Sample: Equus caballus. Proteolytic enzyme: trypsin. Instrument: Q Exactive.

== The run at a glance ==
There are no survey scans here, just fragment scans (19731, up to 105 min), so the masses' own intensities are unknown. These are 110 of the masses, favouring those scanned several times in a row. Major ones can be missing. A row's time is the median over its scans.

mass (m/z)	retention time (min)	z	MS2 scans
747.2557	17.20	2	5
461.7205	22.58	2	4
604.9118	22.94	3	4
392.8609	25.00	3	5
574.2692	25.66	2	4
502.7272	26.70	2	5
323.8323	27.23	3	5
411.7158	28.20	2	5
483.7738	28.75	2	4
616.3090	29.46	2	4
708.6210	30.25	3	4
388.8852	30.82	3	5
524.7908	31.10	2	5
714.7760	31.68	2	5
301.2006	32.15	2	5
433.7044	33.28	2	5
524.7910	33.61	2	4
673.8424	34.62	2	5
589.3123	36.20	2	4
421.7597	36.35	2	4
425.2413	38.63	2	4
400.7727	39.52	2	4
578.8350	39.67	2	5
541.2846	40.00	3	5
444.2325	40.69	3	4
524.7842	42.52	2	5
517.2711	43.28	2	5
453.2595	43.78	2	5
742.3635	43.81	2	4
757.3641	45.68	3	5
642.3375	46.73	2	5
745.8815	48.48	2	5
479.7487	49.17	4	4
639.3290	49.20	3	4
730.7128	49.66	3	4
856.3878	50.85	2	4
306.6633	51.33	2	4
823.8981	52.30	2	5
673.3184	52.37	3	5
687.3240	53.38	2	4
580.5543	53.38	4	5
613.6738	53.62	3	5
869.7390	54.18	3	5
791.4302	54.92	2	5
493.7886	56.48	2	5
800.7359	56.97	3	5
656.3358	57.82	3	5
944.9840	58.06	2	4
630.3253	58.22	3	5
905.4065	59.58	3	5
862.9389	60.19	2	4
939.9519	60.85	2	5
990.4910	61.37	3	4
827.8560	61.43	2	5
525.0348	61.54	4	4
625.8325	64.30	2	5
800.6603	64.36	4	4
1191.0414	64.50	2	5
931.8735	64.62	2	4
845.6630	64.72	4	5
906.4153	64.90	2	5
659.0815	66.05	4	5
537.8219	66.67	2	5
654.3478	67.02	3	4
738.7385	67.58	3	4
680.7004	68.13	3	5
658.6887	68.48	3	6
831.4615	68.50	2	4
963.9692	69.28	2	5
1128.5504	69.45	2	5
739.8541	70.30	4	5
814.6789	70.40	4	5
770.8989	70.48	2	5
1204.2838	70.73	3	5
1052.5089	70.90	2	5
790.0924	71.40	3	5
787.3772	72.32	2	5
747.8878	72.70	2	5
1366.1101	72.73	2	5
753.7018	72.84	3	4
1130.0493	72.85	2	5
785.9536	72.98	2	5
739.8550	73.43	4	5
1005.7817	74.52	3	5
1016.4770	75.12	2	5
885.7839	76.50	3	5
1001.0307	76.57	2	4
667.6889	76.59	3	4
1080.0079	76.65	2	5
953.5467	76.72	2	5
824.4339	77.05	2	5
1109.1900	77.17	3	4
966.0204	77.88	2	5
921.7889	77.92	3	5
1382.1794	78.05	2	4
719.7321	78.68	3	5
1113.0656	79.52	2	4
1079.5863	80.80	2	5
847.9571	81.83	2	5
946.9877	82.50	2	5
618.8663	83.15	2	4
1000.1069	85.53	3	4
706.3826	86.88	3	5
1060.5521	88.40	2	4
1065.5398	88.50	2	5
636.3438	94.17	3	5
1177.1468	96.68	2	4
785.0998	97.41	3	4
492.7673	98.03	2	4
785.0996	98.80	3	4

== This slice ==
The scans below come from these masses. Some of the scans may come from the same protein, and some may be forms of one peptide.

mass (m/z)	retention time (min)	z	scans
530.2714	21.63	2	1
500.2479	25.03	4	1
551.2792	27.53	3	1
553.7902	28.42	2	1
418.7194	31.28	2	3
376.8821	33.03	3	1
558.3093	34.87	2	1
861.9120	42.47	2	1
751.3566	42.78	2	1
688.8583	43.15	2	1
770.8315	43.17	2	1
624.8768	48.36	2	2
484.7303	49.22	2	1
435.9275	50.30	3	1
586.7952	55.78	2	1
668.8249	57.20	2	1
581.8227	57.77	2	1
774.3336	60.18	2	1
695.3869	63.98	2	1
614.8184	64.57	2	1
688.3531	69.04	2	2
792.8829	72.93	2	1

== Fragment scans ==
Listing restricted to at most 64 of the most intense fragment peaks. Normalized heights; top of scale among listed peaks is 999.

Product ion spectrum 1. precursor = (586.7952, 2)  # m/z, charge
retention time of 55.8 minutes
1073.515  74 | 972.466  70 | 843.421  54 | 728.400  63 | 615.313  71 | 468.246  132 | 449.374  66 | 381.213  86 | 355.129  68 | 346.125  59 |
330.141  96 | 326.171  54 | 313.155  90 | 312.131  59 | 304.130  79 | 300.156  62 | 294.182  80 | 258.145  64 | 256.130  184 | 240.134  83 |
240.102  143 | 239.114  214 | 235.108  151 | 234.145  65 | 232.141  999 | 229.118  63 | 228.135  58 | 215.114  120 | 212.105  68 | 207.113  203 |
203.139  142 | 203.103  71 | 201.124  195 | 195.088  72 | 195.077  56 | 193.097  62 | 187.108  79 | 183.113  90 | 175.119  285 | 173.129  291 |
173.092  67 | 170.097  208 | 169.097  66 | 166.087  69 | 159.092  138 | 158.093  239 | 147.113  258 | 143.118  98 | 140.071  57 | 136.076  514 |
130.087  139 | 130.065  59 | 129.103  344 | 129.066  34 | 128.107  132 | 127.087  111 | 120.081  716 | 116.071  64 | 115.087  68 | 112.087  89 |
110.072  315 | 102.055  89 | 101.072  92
Candidate: VTEDLFSSFK
ID confidence: near certain, 99%
Alternative assignments: none found
Source protein: NCK associated protein 1 like (NCKAP1L, A0A9L0SB12)
Ions assigned: 102.055 (immonium E); 120.081 (immonium F); 129.103 (y1-H2O); 130.087 (y1-NH3); 147.113 (y1); 173.129 (a2); 183.113 (b2-H2O); 201.124 (b2); 294.182 (y2); 346.125 (int TED); 381.213 (y3); 468.246 (y4); 615.313 (y5); 728.400 (y6); 843.421 (y7); 972.466 (y8); 1073.515 (y9)

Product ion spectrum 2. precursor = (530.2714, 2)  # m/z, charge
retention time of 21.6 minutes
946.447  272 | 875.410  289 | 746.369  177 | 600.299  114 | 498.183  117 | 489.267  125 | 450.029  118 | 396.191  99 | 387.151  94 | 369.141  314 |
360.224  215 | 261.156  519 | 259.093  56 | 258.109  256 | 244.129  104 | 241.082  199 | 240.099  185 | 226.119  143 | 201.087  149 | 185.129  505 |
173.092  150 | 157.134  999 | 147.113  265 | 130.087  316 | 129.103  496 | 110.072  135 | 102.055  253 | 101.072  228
Candidate: LAEEQEVNK
ID confidence: near certain, 99%
Alternative assignments: none found
Source protein: SH3 domain binding protein 1 (SH3BP1, F6T530)
Ions assigned: 101.072 (immonium Q); 102.055 (immonium E); 129.103 (y1-H2O); 130.087 (y1-NH3); 147.113 (y1); 157.134 (a2); 173.092 (int AE-CO); 185.129 (b2); 201.087 (int AE); 240.099 (int EQ-H2O); 241.082 (int EE-H2O); 244.129 (y2-NH3); 258.109 (int EQ); 259.093 (int EE); 261.156 (y2); 360.224 (y3); 369.141 (int EEQ-H2O); 387.151 (int EEQ); 489.267 (y4); 600.299 (y5-NH3); 746.369 (y6); 875.410 (y7); 946.447 (y8)

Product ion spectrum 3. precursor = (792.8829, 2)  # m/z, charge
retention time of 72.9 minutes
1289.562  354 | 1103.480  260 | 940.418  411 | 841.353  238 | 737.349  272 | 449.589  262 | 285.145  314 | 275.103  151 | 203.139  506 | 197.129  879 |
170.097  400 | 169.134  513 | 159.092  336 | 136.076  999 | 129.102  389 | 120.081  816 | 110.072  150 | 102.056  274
Candidate: VPVWYVMDEFGSR
ID confidence: very likely, 90%
Alternative assignments: none found
Source protein: Tubulin tyrosine ligase like 12 (TTLL12, F6WRP1)
Ions assigned: 102.056 (immonium E); 120.081 (immonium F); 136.076 (immonium Y); 159.092 (immonium W); 169.134 (a2); 197.129 (b2); 841.353 (y7); 940.418 (y8); 1103.480 (y9); 1289.562 (y10)

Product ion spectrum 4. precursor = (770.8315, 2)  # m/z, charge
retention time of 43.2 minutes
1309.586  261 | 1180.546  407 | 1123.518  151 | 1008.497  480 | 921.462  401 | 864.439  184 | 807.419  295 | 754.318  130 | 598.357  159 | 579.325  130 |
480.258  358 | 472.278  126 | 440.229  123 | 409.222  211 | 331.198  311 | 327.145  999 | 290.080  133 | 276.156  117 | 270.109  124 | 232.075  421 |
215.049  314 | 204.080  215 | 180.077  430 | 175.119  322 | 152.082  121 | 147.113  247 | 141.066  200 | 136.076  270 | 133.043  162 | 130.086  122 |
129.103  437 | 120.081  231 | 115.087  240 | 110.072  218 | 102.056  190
Candidate: AC(+57.02)EGDSGGPMVASFR
ID confidence: near certain, 99%
Alternative assignments: none found
Source protein: Vitamin K-dependent protein C (PROC, A0A3Q2HDL4)
Ions assigned: 102.056 (immonium E); 120.081 (immonium F); 133.043 (immonium C(cam)); 175.119 (y1); 204.080 (a2); 232.075 (b2); 290.080 (int C(+57.02)E); 409.222 (y3); 480.258 (y4); 579.325 (y5); 807.419 (y7); 864.439 (y8); 921.462 (y9); 1008.497 (y10); 1123.518 (y11); 1180.546 (y12); 1309.586 (y13)

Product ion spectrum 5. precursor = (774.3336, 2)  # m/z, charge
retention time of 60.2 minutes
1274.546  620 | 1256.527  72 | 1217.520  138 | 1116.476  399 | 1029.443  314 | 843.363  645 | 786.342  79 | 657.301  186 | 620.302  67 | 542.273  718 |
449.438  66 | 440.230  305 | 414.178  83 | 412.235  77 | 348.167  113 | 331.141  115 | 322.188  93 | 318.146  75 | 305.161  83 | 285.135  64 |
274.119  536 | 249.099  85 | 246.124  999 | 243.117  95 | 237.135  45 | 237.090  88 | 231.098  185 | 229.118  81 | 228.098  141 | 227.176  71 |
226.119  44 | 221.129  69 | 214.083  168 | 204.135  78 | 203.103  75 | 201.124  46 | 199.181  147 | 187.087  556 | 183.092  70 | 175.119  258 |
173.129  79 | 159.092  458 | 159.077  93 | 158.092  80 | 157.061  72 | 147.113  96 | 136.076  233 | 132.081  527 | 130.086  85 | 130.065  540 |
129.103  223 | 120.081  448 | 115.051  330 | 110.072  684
Candidate: SWGTSWGEDGYFR
ID confidence: near certain, 99%
Alternative assignments: none found
Source protein: Dipeptidyl peptidase 1 (CTSC, A0A3Q2LHV6)
Ions assigned: 120.081 (immonium F); 136.076 (immonium Y); 158.092 (y1-NH3); 159.077 (int GT); 159.092 (immonium W); 175.119 (y1); 246.124 (a2); 274.119 (b2); 305.161 (y2-NH3); 322.188 (y2); 331.141 (b3); 414.178 (b4-H2O); 542.273 (y4); 657.301 (y5); 786.342 (y6); 843.363 (y7); 1029.443 (y8); 1116.476 (y9); 1217.520 (y10); 1256.527 (y11-H2O); 1274.546 (y11)

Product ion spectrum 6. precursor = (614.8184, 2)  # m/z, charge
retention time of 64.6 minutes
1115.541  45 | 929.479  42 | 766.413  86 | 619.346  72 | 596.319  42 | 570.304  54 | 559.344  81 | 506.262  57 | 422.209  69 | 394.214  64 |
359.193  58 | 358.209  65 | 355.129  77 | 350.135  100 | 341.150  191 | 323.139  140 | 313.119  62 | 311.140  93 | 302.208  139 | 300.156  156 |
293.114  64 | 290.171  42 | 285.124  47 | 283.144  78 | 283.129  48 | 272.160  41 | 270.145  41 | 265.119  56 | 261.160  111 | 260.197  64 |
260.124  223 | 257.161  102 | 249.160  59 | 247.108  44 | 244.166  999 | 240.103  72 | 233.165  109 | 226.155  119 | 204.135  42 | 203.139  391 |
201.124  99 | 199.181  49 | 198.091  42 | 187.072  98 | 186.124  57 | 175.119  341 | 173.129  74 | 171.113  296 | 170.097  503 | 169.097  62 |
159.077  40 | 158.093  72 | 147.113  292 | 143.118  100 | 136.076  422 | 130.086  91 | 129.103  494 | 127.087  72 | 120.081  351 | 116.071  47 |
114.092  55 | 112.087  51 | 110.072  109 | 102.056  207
Candidate: LGEYFLFDPK
ID confidence: near certain, 99%
Alternative assignments: none found
Source protein: Protein diaphanous homolog 1 (DIAPH1, F6Y6I7)
Ions assigned: 102.056 (immonium E); 120.081 (immonium F); 129.103 (y1-H2O); 130.086 (y1-NH3); 136.076 (immonium Y); 143.118 (a2); 147.113 (y1); 171.113 (b2); 226.155 (y2-H2O); 244.166 (y2); 272.160 (a3); 300.156 (b3); 350.135 (int GEY); 359.193 (y3); 506.262 (y4); 619.346 (y5); 766.413 (y6); 929.479 (y7); 1115.541 (y9)

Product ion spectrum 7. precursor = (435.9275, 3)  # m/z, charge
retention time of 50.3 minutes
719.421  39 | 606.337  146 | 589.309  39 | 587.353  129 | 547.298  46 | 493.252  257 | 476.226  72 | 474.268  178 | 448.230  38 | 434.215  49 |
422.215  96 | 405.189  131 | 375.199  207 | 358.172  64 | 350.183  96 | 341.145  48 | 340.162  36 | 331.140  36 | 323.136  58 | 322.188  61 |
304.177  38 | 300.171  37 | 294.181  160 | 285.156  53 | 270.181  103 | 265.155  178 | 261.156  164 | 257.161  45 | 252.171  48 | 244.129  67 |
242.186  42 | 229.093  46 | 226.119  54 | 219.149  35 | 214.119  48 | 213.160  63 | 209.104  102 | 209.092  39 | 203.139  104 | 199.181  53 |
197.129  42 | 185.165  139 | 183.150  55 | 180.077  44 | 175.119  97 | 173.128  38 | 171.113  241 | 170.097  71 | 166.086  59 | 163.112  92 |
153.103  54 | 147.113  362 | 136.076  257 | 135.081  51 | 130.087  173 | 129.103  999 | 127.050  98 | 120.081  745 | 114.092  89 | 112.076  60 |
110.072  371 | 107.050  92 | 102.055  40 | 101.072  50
Candidate: (+57.02)-NLHALILVNNK
ID confidence: toss-up, 60%
Alternative assignments: NLH(+57.02)ALILVNNK (long shot, 10%); none of these (long shot, 30%)
The site of the modification is ambiguous.
Source protein: Decorin (DCN, O46542), if the peptide is right
Ions assigned (best match): 110.072 (immonium H); 129.103 (y1-H2O); 130.087 (y1-NH3); 147.113 (y1); 244.129 (y2-NH3); 257.161 (a2); 261.156 (y2); 285.156 (b2); 294.181 (y5++); 322.188 (int LHA); 358.172 (y3-NH3); 375.199 (y3); 405.189 (b3-NH3); 422.215 (b3); 474.268 (y4); 476.226 (b4-NH3); 493.252 (b4); 587.353 (y5); 589.309 (b5-NH3); 606.337 (b5); 719.421 (b6)

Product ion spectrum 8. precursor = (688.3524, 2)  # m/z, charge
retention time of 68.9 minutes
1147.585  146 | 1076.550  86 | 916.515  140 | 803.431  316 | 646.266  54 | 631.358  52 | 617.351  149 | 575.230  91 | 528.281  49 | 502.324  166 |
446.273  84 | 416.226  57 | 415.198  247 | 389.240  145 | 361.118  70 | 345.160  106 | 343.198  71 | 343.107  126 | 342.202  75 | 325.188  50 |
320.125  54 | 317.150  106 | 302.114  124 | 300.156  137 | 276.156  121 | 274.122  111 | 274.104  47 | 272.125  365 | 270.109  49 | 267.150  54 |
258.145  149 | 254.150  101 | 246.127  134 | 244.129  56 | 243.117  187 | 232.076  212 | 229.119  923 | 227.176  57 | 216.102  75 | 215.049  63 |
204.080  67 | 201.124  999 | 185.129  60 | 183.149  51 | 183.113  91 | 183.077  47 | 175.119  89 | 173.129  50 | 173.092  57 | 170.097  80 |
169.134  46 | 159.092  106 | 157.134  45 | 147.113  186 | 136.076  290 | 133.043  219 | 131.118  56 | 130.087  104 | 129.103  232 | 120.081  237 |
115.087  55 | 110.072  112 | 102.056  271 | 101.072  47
Candidate: VEAC(+57.02)LWDLLEK
ID confidence: near certain, 99%
Alternative assignments: none found
Source protein: Gamma-interferon-inducible lysosomal thiol reductase (IFI30, F7BN14)
Ions assigned: 102.056 (immonium E); 129.103 (y1-H2O); 130.087 (y1-NH3); 133.043 (immonium C(cam)); 147.113 (y1); 159.092 (immonium W); 201.124 (a2); 204.080 (int AC(+57.02)-CO); 227.176 (int LL); 229.119 (b2); 232.076 (int AC(+57.02)); 246.127 (int C(+57.02)L-CO); 258.145 (y2-H2O); 274.122 (int C(+57.02)L); 276.156 (y2); 300.156 (b3); 302.114 (int WD); 342.202 (int DLL); 343.107 (int EAC(+57.02)-H2O); 345.160 (int AC(+57.02)L); 361.118 (int EAC(+57.02)); 389.240 (y3); 415.198 (int LWD); 502.324 (y4); 528.281 (int LWDL); 575.230 (int C(+57.02)LWD); 617.351 (y5); 803.431 (y6); 916.515 (y7); 1076.550 (y8); 1147.585 (y9)

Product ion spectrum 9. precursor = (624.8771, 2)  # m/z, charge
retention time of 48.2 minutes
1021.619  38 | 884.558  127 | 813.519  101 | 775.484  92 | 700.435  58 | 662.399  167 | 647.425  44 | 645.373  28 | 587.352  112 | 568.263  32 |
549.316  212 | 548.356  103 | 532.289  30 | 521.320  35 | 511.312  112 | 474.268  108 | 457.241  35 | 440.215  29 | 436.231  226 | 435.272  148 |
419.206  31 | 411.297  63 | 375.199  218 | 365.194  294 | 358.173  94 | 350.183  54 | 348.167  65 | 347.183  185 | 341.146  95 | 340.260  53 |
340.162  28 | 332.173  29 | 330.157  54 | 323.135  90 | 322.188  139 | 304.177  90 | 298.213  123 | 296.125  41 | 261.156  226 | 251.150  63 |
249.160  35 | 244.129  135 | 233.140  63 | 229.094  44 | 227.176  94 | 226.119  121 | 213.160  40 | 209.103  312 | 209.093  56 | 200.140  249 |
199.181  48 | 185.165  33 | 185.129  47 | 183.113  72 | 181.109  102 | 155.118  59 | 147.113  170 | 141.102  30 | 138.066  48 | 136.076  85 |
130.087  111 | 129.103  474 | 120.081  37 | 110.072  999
Candidate: NLHALILVNNK
ID confidence: near certain, 99%
Alternative assignments: none found
Source protein: Decorin (DCN, O46542)
Ions assigned: 110.072 (immonium H); 129.103 (y1-H2O); 130.087 (y1-NH3); 147.113 (y1); 181.109 (int HA-CO); 185.129 (int AL); 185.165 (int LV-CO); 199.181 (int LI-CO); 200.140 (a2); 209.103 (int HA); 213.160 (int LV); 227.176 (int LI); 229.094 (int NN); 244.129 (y2-NH3); 251.150 (int LH); 261.156 (y2); 298.213 (int ALI); 322.188 (int LHA); 340.260 (int LIL); 347.183 (b3-H2O); 348.167 (b3-NH3); 358.173 (y3-NH3); 365.194 (b3); 375.199 (y3); 411.297 (int ALIL); 419.206 (b4-NH3); 435.272 (int LHAL); 436.231 (b4); 457.241 (y4-NH3); 474.268 (y4); 511.312 (y9++); 521.320 (a5); 532.289 (b5-NH3); 549.316 (b5); 587.352 (y5); 645.373 (b6-NH3); 662.399 (b6); 700.435 (y6); 775.484 (b7); 813.519 (y7); 884.558 (y8); 1021.619 (y9)

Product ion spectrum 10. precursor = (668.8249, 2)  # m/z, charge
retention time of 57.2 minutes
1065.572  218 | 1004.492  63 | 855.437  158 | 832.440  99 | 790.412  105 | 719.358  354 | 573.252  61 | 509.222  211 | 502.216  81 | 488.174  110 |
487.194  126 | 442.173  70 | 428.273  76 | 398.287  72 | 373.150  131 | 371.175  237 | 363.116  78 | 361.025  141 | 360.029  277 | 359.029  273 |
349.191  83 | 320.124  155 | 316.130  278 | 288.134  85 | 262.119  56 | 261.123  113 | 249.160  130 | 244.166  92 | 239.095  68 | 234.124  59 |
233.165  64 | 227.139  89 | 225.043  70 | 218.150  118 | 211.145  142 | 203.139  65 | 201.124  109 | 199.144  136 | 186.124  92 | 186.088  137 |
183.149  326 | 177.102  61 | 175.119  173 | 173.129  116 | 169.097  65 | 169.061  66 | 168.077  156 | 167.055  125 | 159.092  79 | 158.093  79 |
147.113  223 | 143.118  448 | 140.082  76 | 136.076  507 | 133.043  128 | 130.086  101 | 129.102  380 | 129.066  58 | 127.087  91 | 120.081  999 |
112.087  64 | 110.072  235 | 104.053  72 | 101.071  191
Candidate: QGFGDLPIC(+57.02)MAK
ID confidence: near certain, 99%
Alternative assignments: none found
Source protein: C-1-tetrahydrofolate synthase, cytoplasmic (MTHFD1, A0A9L0SVF2)
Ions assigned: 101.071 (a1); 104.053 (immonium M); 120.081 (immonium F); 129.102 (y1-H2O); 130.086 (y1-NH3); 133.043 (immonium C(cam)); 147.113 (y1); 158.093 (a2); 168.077 (b2-H2O); 169.061 (b2-NH3); 186.088 (b2); 201.124 (y2-NH3); 218.150 (y2); 262.119 (int GFG); 316.130 (b3-NH3); 320.124 (int FGD); 349.191 (y3); 363.116 (int C(+57.02)MA); 371.175 (int PIC(+57.02)); 373.150 (b4-NH3); 487.194 (b5-H2O); 488.174 (b5-NH3); 502.216 (int PIC(+57.02)M); 509.222 (y4); 573.252 (int PIC(+57.02)MA); 719.358 (y6); 832.440 (y7); 1004.492 (y9)

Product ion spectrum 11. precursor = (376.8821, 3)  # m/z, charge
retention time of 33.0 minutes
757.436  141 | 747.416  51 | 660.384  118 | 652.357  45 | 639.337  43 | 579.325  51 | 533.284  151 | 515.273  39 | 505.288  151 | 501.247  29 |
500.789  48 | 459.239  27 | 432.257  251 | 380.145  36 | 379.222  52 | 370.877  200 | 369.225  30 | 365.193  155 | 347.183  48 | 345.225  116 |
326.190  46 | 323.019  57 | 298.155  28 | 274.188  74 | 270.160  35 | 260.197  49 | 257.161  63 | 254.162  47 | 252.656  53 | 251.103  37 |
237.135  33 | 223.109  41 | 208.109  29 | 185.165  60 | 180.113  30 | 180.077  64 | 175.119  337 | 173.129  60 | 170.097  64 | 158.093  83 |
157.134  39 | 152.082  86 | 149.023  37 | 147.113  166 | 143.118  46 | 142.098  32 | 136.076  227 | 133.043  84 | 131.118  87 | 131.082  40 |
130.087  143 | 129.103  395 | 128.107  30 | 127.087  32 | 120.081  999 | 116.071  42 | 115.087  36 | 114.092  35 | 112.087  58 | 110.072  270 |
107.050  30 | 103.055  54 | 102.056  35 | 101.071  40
Candidate: QPRPAFSAVR
ID confidence: near certain, 99%
Alternative assignments: none found
Source protein: Complement C1q subcomponent subunit A (C1QA, A0A9L0RPF6)
Ions assigned: 101.071 (a1); 112.087 (immonium R-NH3); 120.081 (immonium F); 158.093 (y1-NH3); 175.119 (y1); 208.109 (b2-H2O); 254.162 (int PR); 257.161 (y2-NH3); 274.188 (y2); 345.225 (y3); 365.193 (b3-NH3); 370.877 (p-H2O+++); 432.257 (y4); 500.789 (y9++); 533.284 (b5-NH3); 579.325 (y5); 747.416 (y7)

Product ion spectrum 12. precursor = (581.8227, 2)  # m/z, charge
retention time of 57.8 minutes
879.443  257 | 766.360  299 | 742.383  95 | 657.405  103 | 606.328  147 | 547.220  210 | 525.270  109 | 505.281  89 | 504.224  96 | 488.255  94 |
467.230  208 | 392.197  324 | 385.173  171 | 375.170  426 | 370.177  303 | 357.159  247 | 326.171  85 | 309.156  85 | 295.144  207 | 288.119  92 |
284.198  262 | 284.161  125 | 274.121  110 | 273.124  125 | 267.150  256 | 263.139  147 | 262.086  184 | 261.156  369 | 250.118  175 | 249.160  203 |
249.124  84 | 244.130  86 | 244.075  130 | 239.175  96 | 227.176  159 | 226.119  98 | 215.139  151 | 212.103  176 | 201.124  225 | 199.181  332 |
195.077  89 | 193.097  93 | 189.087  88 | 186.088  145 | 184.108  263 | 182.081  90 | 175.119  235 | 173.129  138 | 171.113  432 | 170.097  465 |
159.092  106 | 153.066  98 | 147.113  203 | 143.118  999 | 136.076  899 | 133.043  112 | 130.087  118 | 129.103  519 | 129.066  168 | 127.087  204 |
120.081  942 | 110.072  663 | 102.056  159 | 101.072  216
Candidate: GIILC(+57.02)TLMNK
ID confidence: near certain, 99%
Alternative assignments: none found
Source protein: Calponin (CNN2, A0A3Q2HEE5)
Ions assigned: 129.103 (y1-H2O); 130.087 (y1-NH3); 133.043 (immonium C(cam)); 143.118 (a2); 147.113 (y1); 171.113 (b2); 244.130 (y2-NH3); 261.156 (y2); 284.198 (b3); 375.170 (y3-NH3); 392.197 (y3); 488.255 (y4-NH3); 505.281 (y4); 606.328 (y5); 766.360 (y6); 879.443 (y7)

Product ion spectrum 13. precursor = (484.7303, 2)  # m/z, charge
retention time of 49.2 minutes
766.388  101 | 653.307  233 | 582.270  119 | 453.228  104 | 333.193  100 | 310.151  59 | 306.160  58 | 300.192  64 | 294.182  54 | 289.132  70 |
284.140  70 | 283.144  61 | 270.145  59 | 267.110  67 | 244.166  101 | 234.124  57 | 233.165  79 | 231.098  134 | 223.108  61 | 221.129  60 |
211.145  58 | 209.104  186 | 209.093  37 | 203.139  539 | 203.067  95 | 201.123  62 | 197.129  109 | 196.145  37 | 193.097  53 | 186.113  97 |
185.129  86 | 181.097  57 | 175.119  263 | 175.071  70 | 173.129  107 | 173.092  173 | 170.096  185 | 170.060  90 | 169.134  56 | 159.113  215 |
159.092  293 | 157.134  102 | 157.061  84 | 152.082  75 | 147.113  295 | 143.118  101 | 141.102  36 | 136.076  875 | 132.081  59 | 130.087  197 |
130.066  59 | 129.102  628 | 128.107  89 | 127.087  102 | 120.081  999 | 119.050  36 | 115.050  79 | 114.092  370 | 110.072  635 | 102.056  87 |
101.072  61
Candidate: SDLAEFMR
ID confidence: very likely, 90%
Alternative assignments: none found
Source protein: Tripeptidyl-peptidase 1 (TPP1, F6TJX5)
Ions assigned: 102.056 (immonium E); 120.081 (immonium F); 175.071 (a2); 175.119 (y1); 203.067 (b2); 289.132 (y2-NH3); 306.160 (y2); 453.228 (y3); 582.270 (y4); 653.307 (y5); 766.388 (y6)

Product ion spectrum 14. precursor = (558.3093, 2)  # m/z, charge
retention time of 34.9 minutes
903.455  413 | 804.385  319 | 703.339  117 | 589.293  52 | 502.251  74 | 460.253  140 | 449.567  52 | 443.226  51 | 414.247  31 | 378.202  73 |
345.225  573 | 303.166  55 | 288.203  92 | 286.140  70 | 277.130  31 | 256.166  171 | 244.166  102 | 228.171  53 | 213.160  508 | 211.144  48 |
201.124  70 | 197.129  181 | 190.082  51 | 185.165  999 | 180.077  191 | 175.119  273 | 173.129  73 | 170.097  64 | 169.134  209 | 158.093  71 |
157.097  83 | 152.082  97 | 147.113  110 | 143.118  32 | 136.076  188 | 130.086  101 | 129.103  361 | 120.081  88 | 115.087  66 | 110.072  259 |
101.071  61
Candidate: VIVTNEN(+0.98)GLR
ID confidence: near certain, 99%
Alternative assignments: none found
Source protein: Tubulin tyrosine ligase like 12 (TTLL12, F6WRP1)
Ions assigned: 158.093 (y1-NH3); 173.129 (int VT-CO); 175.119 (y1); 185.165 (a2); 201.124 (int VT); 213.160 (b2); 286.140 (int N(+0.98)GL); 288.203 (y2); 345.225 (y3); 443.226 (y4-NH3); 460.253 (y4); 589.293 (y5); 703.339 (y6); 804.385 (y7); 903.455 (y8)

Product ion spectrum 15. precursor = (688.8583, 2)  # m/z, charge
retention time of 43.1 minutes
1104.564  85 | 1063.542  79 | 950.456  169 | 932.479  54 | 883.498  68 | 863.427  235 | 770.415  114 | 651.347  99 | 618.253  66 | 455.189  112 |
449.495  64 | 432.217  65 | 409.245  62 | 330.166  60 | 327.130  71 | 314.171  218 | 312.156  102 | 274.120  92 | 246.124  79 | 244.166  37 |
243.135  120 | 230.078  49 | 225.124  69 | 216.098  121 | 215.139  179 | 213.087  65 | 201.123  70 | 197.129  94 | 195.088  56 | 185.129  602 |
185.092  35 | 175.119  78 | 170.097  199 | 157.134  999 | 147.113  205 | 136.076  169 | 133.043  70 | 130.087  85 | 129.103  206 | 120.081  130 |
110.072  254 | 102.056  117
Candidate: AIELSPDNQYVK
ID confidence: near certain, 99%
Alternative assignments: none found
Source protein: Interferon induced protein with tetratricopeptide repeats 3 (IFIT3, F6RN56)
Ions assigned: 102.056 (immonium E); 129.103 (y1-H2O); 130.087 (y1-NH3); 136.076 (immonium Y); 147.113 (y1); 157.134 (a2); 185.092 (int SP); 185.129 (b2); 201.123 (int LS); 213.087 (int PD); 215.139 (int IE-CO); 225.124 (int IE-H2O); 230.078 (int DN); 243.135 (int IE); 312.156 (int ELS-H2O); 314.171 (b3); 327.130 (int PDN); 330.166 (int ELS); 409.245 (y3); 432.217 (y7++); 455.189 (int PDNQ); 618.253 (int PDNQY); 651.347 (y5); 863.427 (y7); 950.456 (y8); 1063.542 (y9)

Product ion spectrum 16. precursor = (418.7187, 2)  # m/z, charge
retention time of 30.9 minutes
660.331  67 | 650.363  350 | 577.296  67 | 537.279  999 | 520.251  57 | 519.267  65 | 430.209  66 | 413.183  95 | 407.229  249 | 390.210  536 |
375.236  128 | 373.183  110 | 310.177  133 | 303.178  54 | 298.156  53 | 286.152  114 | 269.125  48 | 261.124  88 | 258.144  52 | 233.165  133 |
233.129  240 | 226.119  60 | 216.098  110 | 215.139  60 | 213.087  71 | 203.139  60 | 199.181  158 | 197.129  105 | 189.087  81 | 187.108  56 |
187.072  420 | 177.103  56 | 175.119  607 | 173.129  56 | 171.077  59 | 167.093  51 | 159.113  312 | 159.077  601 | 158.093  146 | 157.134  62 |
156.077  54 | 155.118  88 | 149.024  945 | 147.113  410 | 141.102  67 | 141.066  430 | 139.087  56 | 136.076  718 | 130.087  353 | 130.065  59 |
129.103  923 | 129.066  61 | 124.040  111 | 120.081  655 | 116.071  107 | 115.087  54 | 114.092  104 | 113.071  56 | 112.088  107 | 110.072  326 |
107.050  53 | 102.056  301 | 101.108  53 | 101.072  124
Candidate: GEIFSQR
ID confidence: near certain, 99%
Alternative assignments: none found
Source protein: Complement component 4 binding protein alpha (C4BPA, A0A3Q2HVB6)
Ions assigned: 101.072 (immonium Q); 102.056 (immonium E); 112.088 (immonium R-NH3); 120.081 (immonium F); 158.093 (y1-NH3); 159.077 (a2); 175.119 (y1); 187.072 (b2); 286.152 (y2-NH3); 303.178 (y2); 373.183 (y3-NH3); 390.210 (y3); 519.267 (y4-H2O); 520.251 (y4-NH3); 537.279 (y4); 650.363 (y5)

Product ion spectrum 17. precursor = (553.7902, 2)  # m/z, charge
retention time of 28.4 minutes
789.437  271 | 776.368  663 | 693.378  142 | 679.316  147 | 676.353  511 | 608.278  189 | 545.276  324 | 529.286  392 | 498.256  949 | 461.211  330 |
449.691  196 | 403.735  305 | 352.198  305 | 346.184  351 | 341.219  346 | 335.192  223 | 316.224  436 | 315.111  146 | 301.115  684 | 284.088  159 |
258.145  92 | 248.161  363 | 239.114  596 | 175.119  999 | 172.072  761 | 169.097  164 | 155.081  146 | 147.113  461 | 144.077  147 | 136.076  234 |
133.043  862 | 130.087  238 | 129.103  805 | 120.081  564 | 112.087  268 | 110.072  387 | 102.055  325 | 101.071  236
Candidate: NGEIFSQRR
ID confidence: near certain, 99%
Alternative assignments: none found
Source protein: Complement component 4 binding protein alpha (C4BPA, A0A3Q2HVB6)
Ions assigned: 101.071 (immonium Q); 102.055 (immonium E); 112.087 (immonium R-NH3); 120.081 (immonium F); 144.077 (a2); 172.072 (b2); 175.119 (y1); 284.088 (b3-NH3); 301.115 (b3); 403.735 (y6++); 529.286 (y4-NH3); 545.276 (p-NH3++); 676.353 (y5-NH3); 693.378 (y5); 789.437 (y6-NH3)

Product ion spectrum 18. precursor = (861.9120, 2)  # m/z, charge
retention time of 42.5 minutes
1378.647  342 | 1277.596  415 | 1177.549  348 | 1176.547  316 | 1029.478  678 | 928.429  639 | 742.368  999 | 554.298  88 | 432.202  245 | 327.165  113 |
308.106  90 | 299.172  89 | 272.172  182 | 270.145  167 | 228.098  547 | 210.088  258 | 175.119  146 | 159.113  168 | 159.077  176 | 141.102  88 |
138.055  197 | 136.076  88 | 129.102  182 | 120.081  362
Candidate: ASSVTTFTGEPNVC(+57.02)PR
ID confidence: near certain, 99%
Alternative assignments: none found
Source protein: Cysteine-rich protein 2 (CRIP2, A0A9L0SV04)
Ions assigned: 120.081 (immonium F); 159.077 (b2); 175.119 (y1); 228.098 (b3-H2O); 272.172 (y2); 327.165 (b4-H2O); 432.202 (y3); 742.368 (y6); 928.429 (y8); 1029.478 (y9); 1176.547 (y10); 1177.549 (y10 isotope); 1277.596 (y11); 1378.647 (y12)

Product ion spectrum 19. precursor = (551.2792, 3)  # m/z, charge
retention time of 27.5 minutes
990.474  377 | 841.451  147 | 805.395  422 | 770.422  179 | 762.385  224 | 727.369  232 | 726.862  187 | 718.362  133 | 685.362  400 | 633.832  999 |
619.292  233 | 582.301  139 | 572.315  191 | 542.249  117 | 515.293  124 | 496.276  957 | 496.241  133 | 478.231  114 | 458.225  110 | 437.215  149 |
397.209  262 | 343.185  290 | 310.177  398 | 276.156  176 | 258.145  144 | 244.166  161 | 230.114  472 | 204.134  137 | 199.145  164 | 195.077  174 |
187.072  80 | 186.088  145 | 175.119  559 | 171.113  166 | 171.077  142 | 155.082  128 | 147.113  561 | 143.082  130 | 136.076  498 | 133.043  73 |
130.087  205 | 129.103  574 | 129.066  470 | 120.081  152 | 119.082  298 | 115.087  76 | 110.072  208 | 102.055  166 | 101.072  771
Candidate: GAAGEPGRDGVP(+15.99)GGP(+15.99)GIR
ID confidence: toss-up, 40%
Alternative assignments: none of these (toss-up, 60%)
Source protein: Collagen type III alpha 1 chain (COL3A1, A0A9L0T3T3), if the peptide is right
Ions assigned: 101.072 (a2); 102.055 (immonium E); 129.066 (b2); 175.119 (y1); 343.185 (y7++); 515.293 (y5); 572.315 (y6); 582.301 (int PGRDGV); 633.832 (y13++); 685.362 (y7); 726.862 (y15++); 727.369 (y15++ isotope); 762.385 (y16++); 841.451 (y9)

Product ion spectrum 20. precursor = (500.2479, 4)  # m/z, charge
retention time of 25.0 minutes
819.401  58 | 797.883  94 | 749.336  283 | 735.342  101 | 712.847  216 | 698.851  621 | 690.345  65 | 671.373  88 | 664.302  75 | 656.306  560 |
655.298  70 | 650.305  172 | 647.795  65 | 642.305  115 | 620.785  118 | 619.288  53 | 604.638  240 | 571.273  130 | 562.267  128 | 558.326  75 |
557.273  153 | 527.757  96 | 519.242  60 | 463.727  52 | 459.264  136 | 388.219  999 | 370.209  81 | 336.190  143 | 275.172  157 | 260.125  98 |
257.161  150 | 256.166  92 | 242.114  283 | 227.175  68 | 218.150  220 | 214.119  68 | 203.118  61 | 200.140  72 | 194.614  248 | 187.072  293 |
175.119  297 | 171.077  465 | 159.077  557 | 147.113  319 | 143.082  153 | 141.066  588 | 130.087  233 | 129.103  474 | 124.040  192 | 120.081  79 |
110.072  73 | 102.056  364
Candidate: GEP(+15.99)GARGERGEAGSP(+15.99)GIP(+15.99)GAK
ID confidence: likely, 65%
Alternative assignments: none of these (long shot, 35%)
Source protein: Collagen type III alpha 1 chain (COL3A1, A0A9L0T3T3), if the peptide is right
Ions assigned: 102.056 (immonium E); 129.103 (y1-H2O); 130.087 (y1-NH3); 143.082 (int P(+15.99)G-CO); 147.113 (y1); 159.077 (a2); 171.077 (int P(+15.99)G); 187.072 (b2); 194.614 (y4++); 200.140 (y2-H2O); 218.150 (y2); 242.114 (int P(+15.99)GA); 257.161 (y3-H2O); 275.172 (y3); 336.190 (y7++); 370.209 (y4-H2O); 388.219 (y4); 463.727 (b9++); 527.757 (y12-H2O++); 558.326 (y6); 604.638 (y19+++); 620.785 (b13++); 655.298 (b14-H2O++); 664.302 (b14++); 671.373 (y7); 698.851 (y15-H2O++); 749.336 (b16++)

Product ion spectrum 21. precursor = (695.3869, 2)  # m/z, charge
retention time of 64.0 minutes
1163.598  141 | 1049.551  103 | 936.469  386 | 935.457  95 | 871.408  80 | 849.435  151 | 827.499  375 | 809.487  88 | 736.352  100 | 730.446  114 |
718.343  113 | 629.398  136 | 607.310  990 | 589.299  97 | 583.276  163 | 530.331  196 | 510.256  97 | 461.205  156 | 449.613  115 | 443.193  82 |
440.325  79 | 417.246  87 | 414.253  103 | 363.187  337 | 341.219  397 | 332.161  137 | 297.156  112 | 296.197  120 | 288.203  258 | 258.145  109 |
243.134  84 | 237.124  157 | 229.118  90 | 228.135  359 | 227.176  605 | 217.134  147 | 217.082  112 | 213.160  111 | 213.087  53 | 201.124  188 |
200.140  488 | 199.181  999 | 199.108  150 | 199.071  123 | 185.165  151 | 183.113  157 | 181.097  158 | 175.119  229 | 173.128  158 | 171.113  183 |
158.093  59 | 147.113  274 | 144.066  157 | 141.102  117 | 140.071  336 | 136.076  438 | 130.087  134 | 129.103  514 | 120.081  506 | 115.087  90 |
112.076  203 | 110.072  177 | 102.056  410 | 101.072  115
Candidate: LLNLSLEPFSEK
ID confidence: near certain, 99%
Alternative assignments: none found
Source protein: Protein-glutamine gamma-glutamyltransferase 2 (TGM2, A0A9L0SSX2)
Ions assigned: 102.056 (immonium E); 120.081 (immonium F); 129.103 (y1-H2O); 130.087 (y1-NH3); 147.113 (y1); 173.128 (int LS-CO); 183.113 (int LS-H2O); 199.071 (int SE-H2O); 199.181 (a2); 200.140 (int LN-CO); 201.124 (int LS); 217.082 (int SE); 227.176 (b2); 228.135 (int LN); 243.134 (int LE); 258.145 (y2-H2O); 332.161 (int PFS); 341.219 (b3); 363.187 (y3); 461.205 (int EPFS); 510.256 (y4); 589.299 (y5-H2O); 607.310 (y5); 718.343 (y6-H2O); 736.352 (y6); 849.435 (y7); 936.469 (y8); 1049.551 (y9); 1163.598 (y10)

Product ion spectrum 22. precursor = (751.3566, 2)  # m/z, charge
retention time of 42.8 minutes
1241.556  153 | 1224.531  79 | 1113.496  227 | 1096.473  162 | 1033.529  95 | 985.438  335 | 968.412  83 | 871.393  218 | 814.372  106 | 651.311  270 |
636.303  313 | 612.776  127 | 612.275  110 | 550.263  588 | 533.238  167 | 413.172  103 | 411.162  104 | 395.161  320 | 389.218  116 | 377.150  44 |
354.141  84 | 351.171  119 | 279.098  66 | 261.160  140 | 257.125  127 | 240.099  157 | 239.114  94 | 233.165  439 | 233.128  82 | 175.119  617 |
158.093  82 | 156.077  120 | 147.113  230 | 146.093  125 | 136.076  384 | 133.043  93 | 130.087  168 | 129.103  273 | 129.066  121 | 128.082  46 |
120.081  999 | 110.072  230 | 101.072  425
Candidate: FLQQNGYTPYDR
ID confidence: near certain, 99%
Alternative assignments: none found
Source protein: V-type proton ATPase catalytic subunit A (ATP6V1A, F6YBT5)
Ions assigned: 101.072 (immonium Q); 120.081 (immonium F); 136.076 (immonium Y); 158.093 (y1-NH3); 175.119 (y1); 233.165 (a2); 257.125 (int QQ); 261.160 (b2); 279.098 (int YD); 389.218 (b3); 533.238 (y4-NH3); 550.263 (y4); 612.275 (y10-H2O++); 612.776 (y10-H2O++ isotope); 651.311 (y5); 814.372 (y6); 871.393 (y7); 968.412 (y8-NH3); 985.438 (y8); 1096.473 (y9-NH3); 1113.496 (y9); 1224.531 (y10-NH3); 1241.556 (y10)

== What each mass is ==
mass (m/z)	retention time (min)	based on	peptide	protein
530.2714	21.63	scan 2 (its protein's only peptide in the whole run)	LAEEQEVNK	SH3BP1 (rests on one peptide)
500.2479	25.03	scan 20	GEP(+15.99)GARGERGEAGSP(+15.99)GIP(+15.99)GAK (uncertain)	COL3A1, if the peptide is right
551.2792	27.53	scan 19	GAAGEPGRDGVP(+15.99)GGP(+15.99)GIR (only a guess)	COL3A1, if the peptide is right
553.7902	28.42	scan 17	NGEIFSQRR	C4BPA
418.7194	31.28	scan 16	GEIFSQR	C4BPA
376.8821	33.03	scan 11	QPRPAFSAVR	C1QA
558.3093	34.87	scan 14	VIVTNEN(+0.98)GLR	TTLL12
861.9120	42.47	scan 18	ASSVTTFTGEPNVC(+57.02)PR	CRIP2
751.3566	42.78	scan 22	FLQQNGYTPYDR	ATP6V1A
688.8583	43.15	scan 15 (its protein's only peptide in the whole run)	AIELSPDNQYVK	IFIT3 (rests on one peptide)
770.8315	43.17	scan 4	AC(+57.02)EGDSGGPMVASFR	PROC
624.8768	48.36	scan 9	NLHALILVNNK	DCN
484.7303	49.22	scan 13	SDLAEFMR	TPP1
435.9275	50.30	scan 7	(+57.02)-NLHALILVNNK (uncertain)	DCN, if the peptide is right
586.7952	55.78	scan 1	VTEDLFSSFK	NCKAP1L
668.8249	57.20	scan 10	QGFGDLPIC(+57.02)MAK	MTHFD1
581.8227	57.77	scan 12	GIILC(+57.02)TLMNK	CNN2
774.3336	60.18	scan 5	SWGTSWGEDGYFR	CTSC
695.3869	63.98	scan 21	LLNLSLEPFSEK	TGM2
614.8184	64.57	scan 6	LGEYFLFDPK	DIAPH1
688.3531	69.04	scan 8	VEAC(+57.02)LWDLLEK	IFI30
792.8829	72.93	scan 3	VPVWYVMDEFGSR	TTLL12

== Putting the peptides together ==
- Scans 3 and 14: 2 peptides of Tubulin tyrosine ligase like 12 (TTLL12, F6WRP1). These scans cover residues 115-124 and 202-214 of its 658 residues.
- Scans 16 and 17: 2 peptides of Complement component 4 binding protein alpha (C4BPA, A0A3Q2HVB6). These scans cover residues 492-500 of its 714 residues.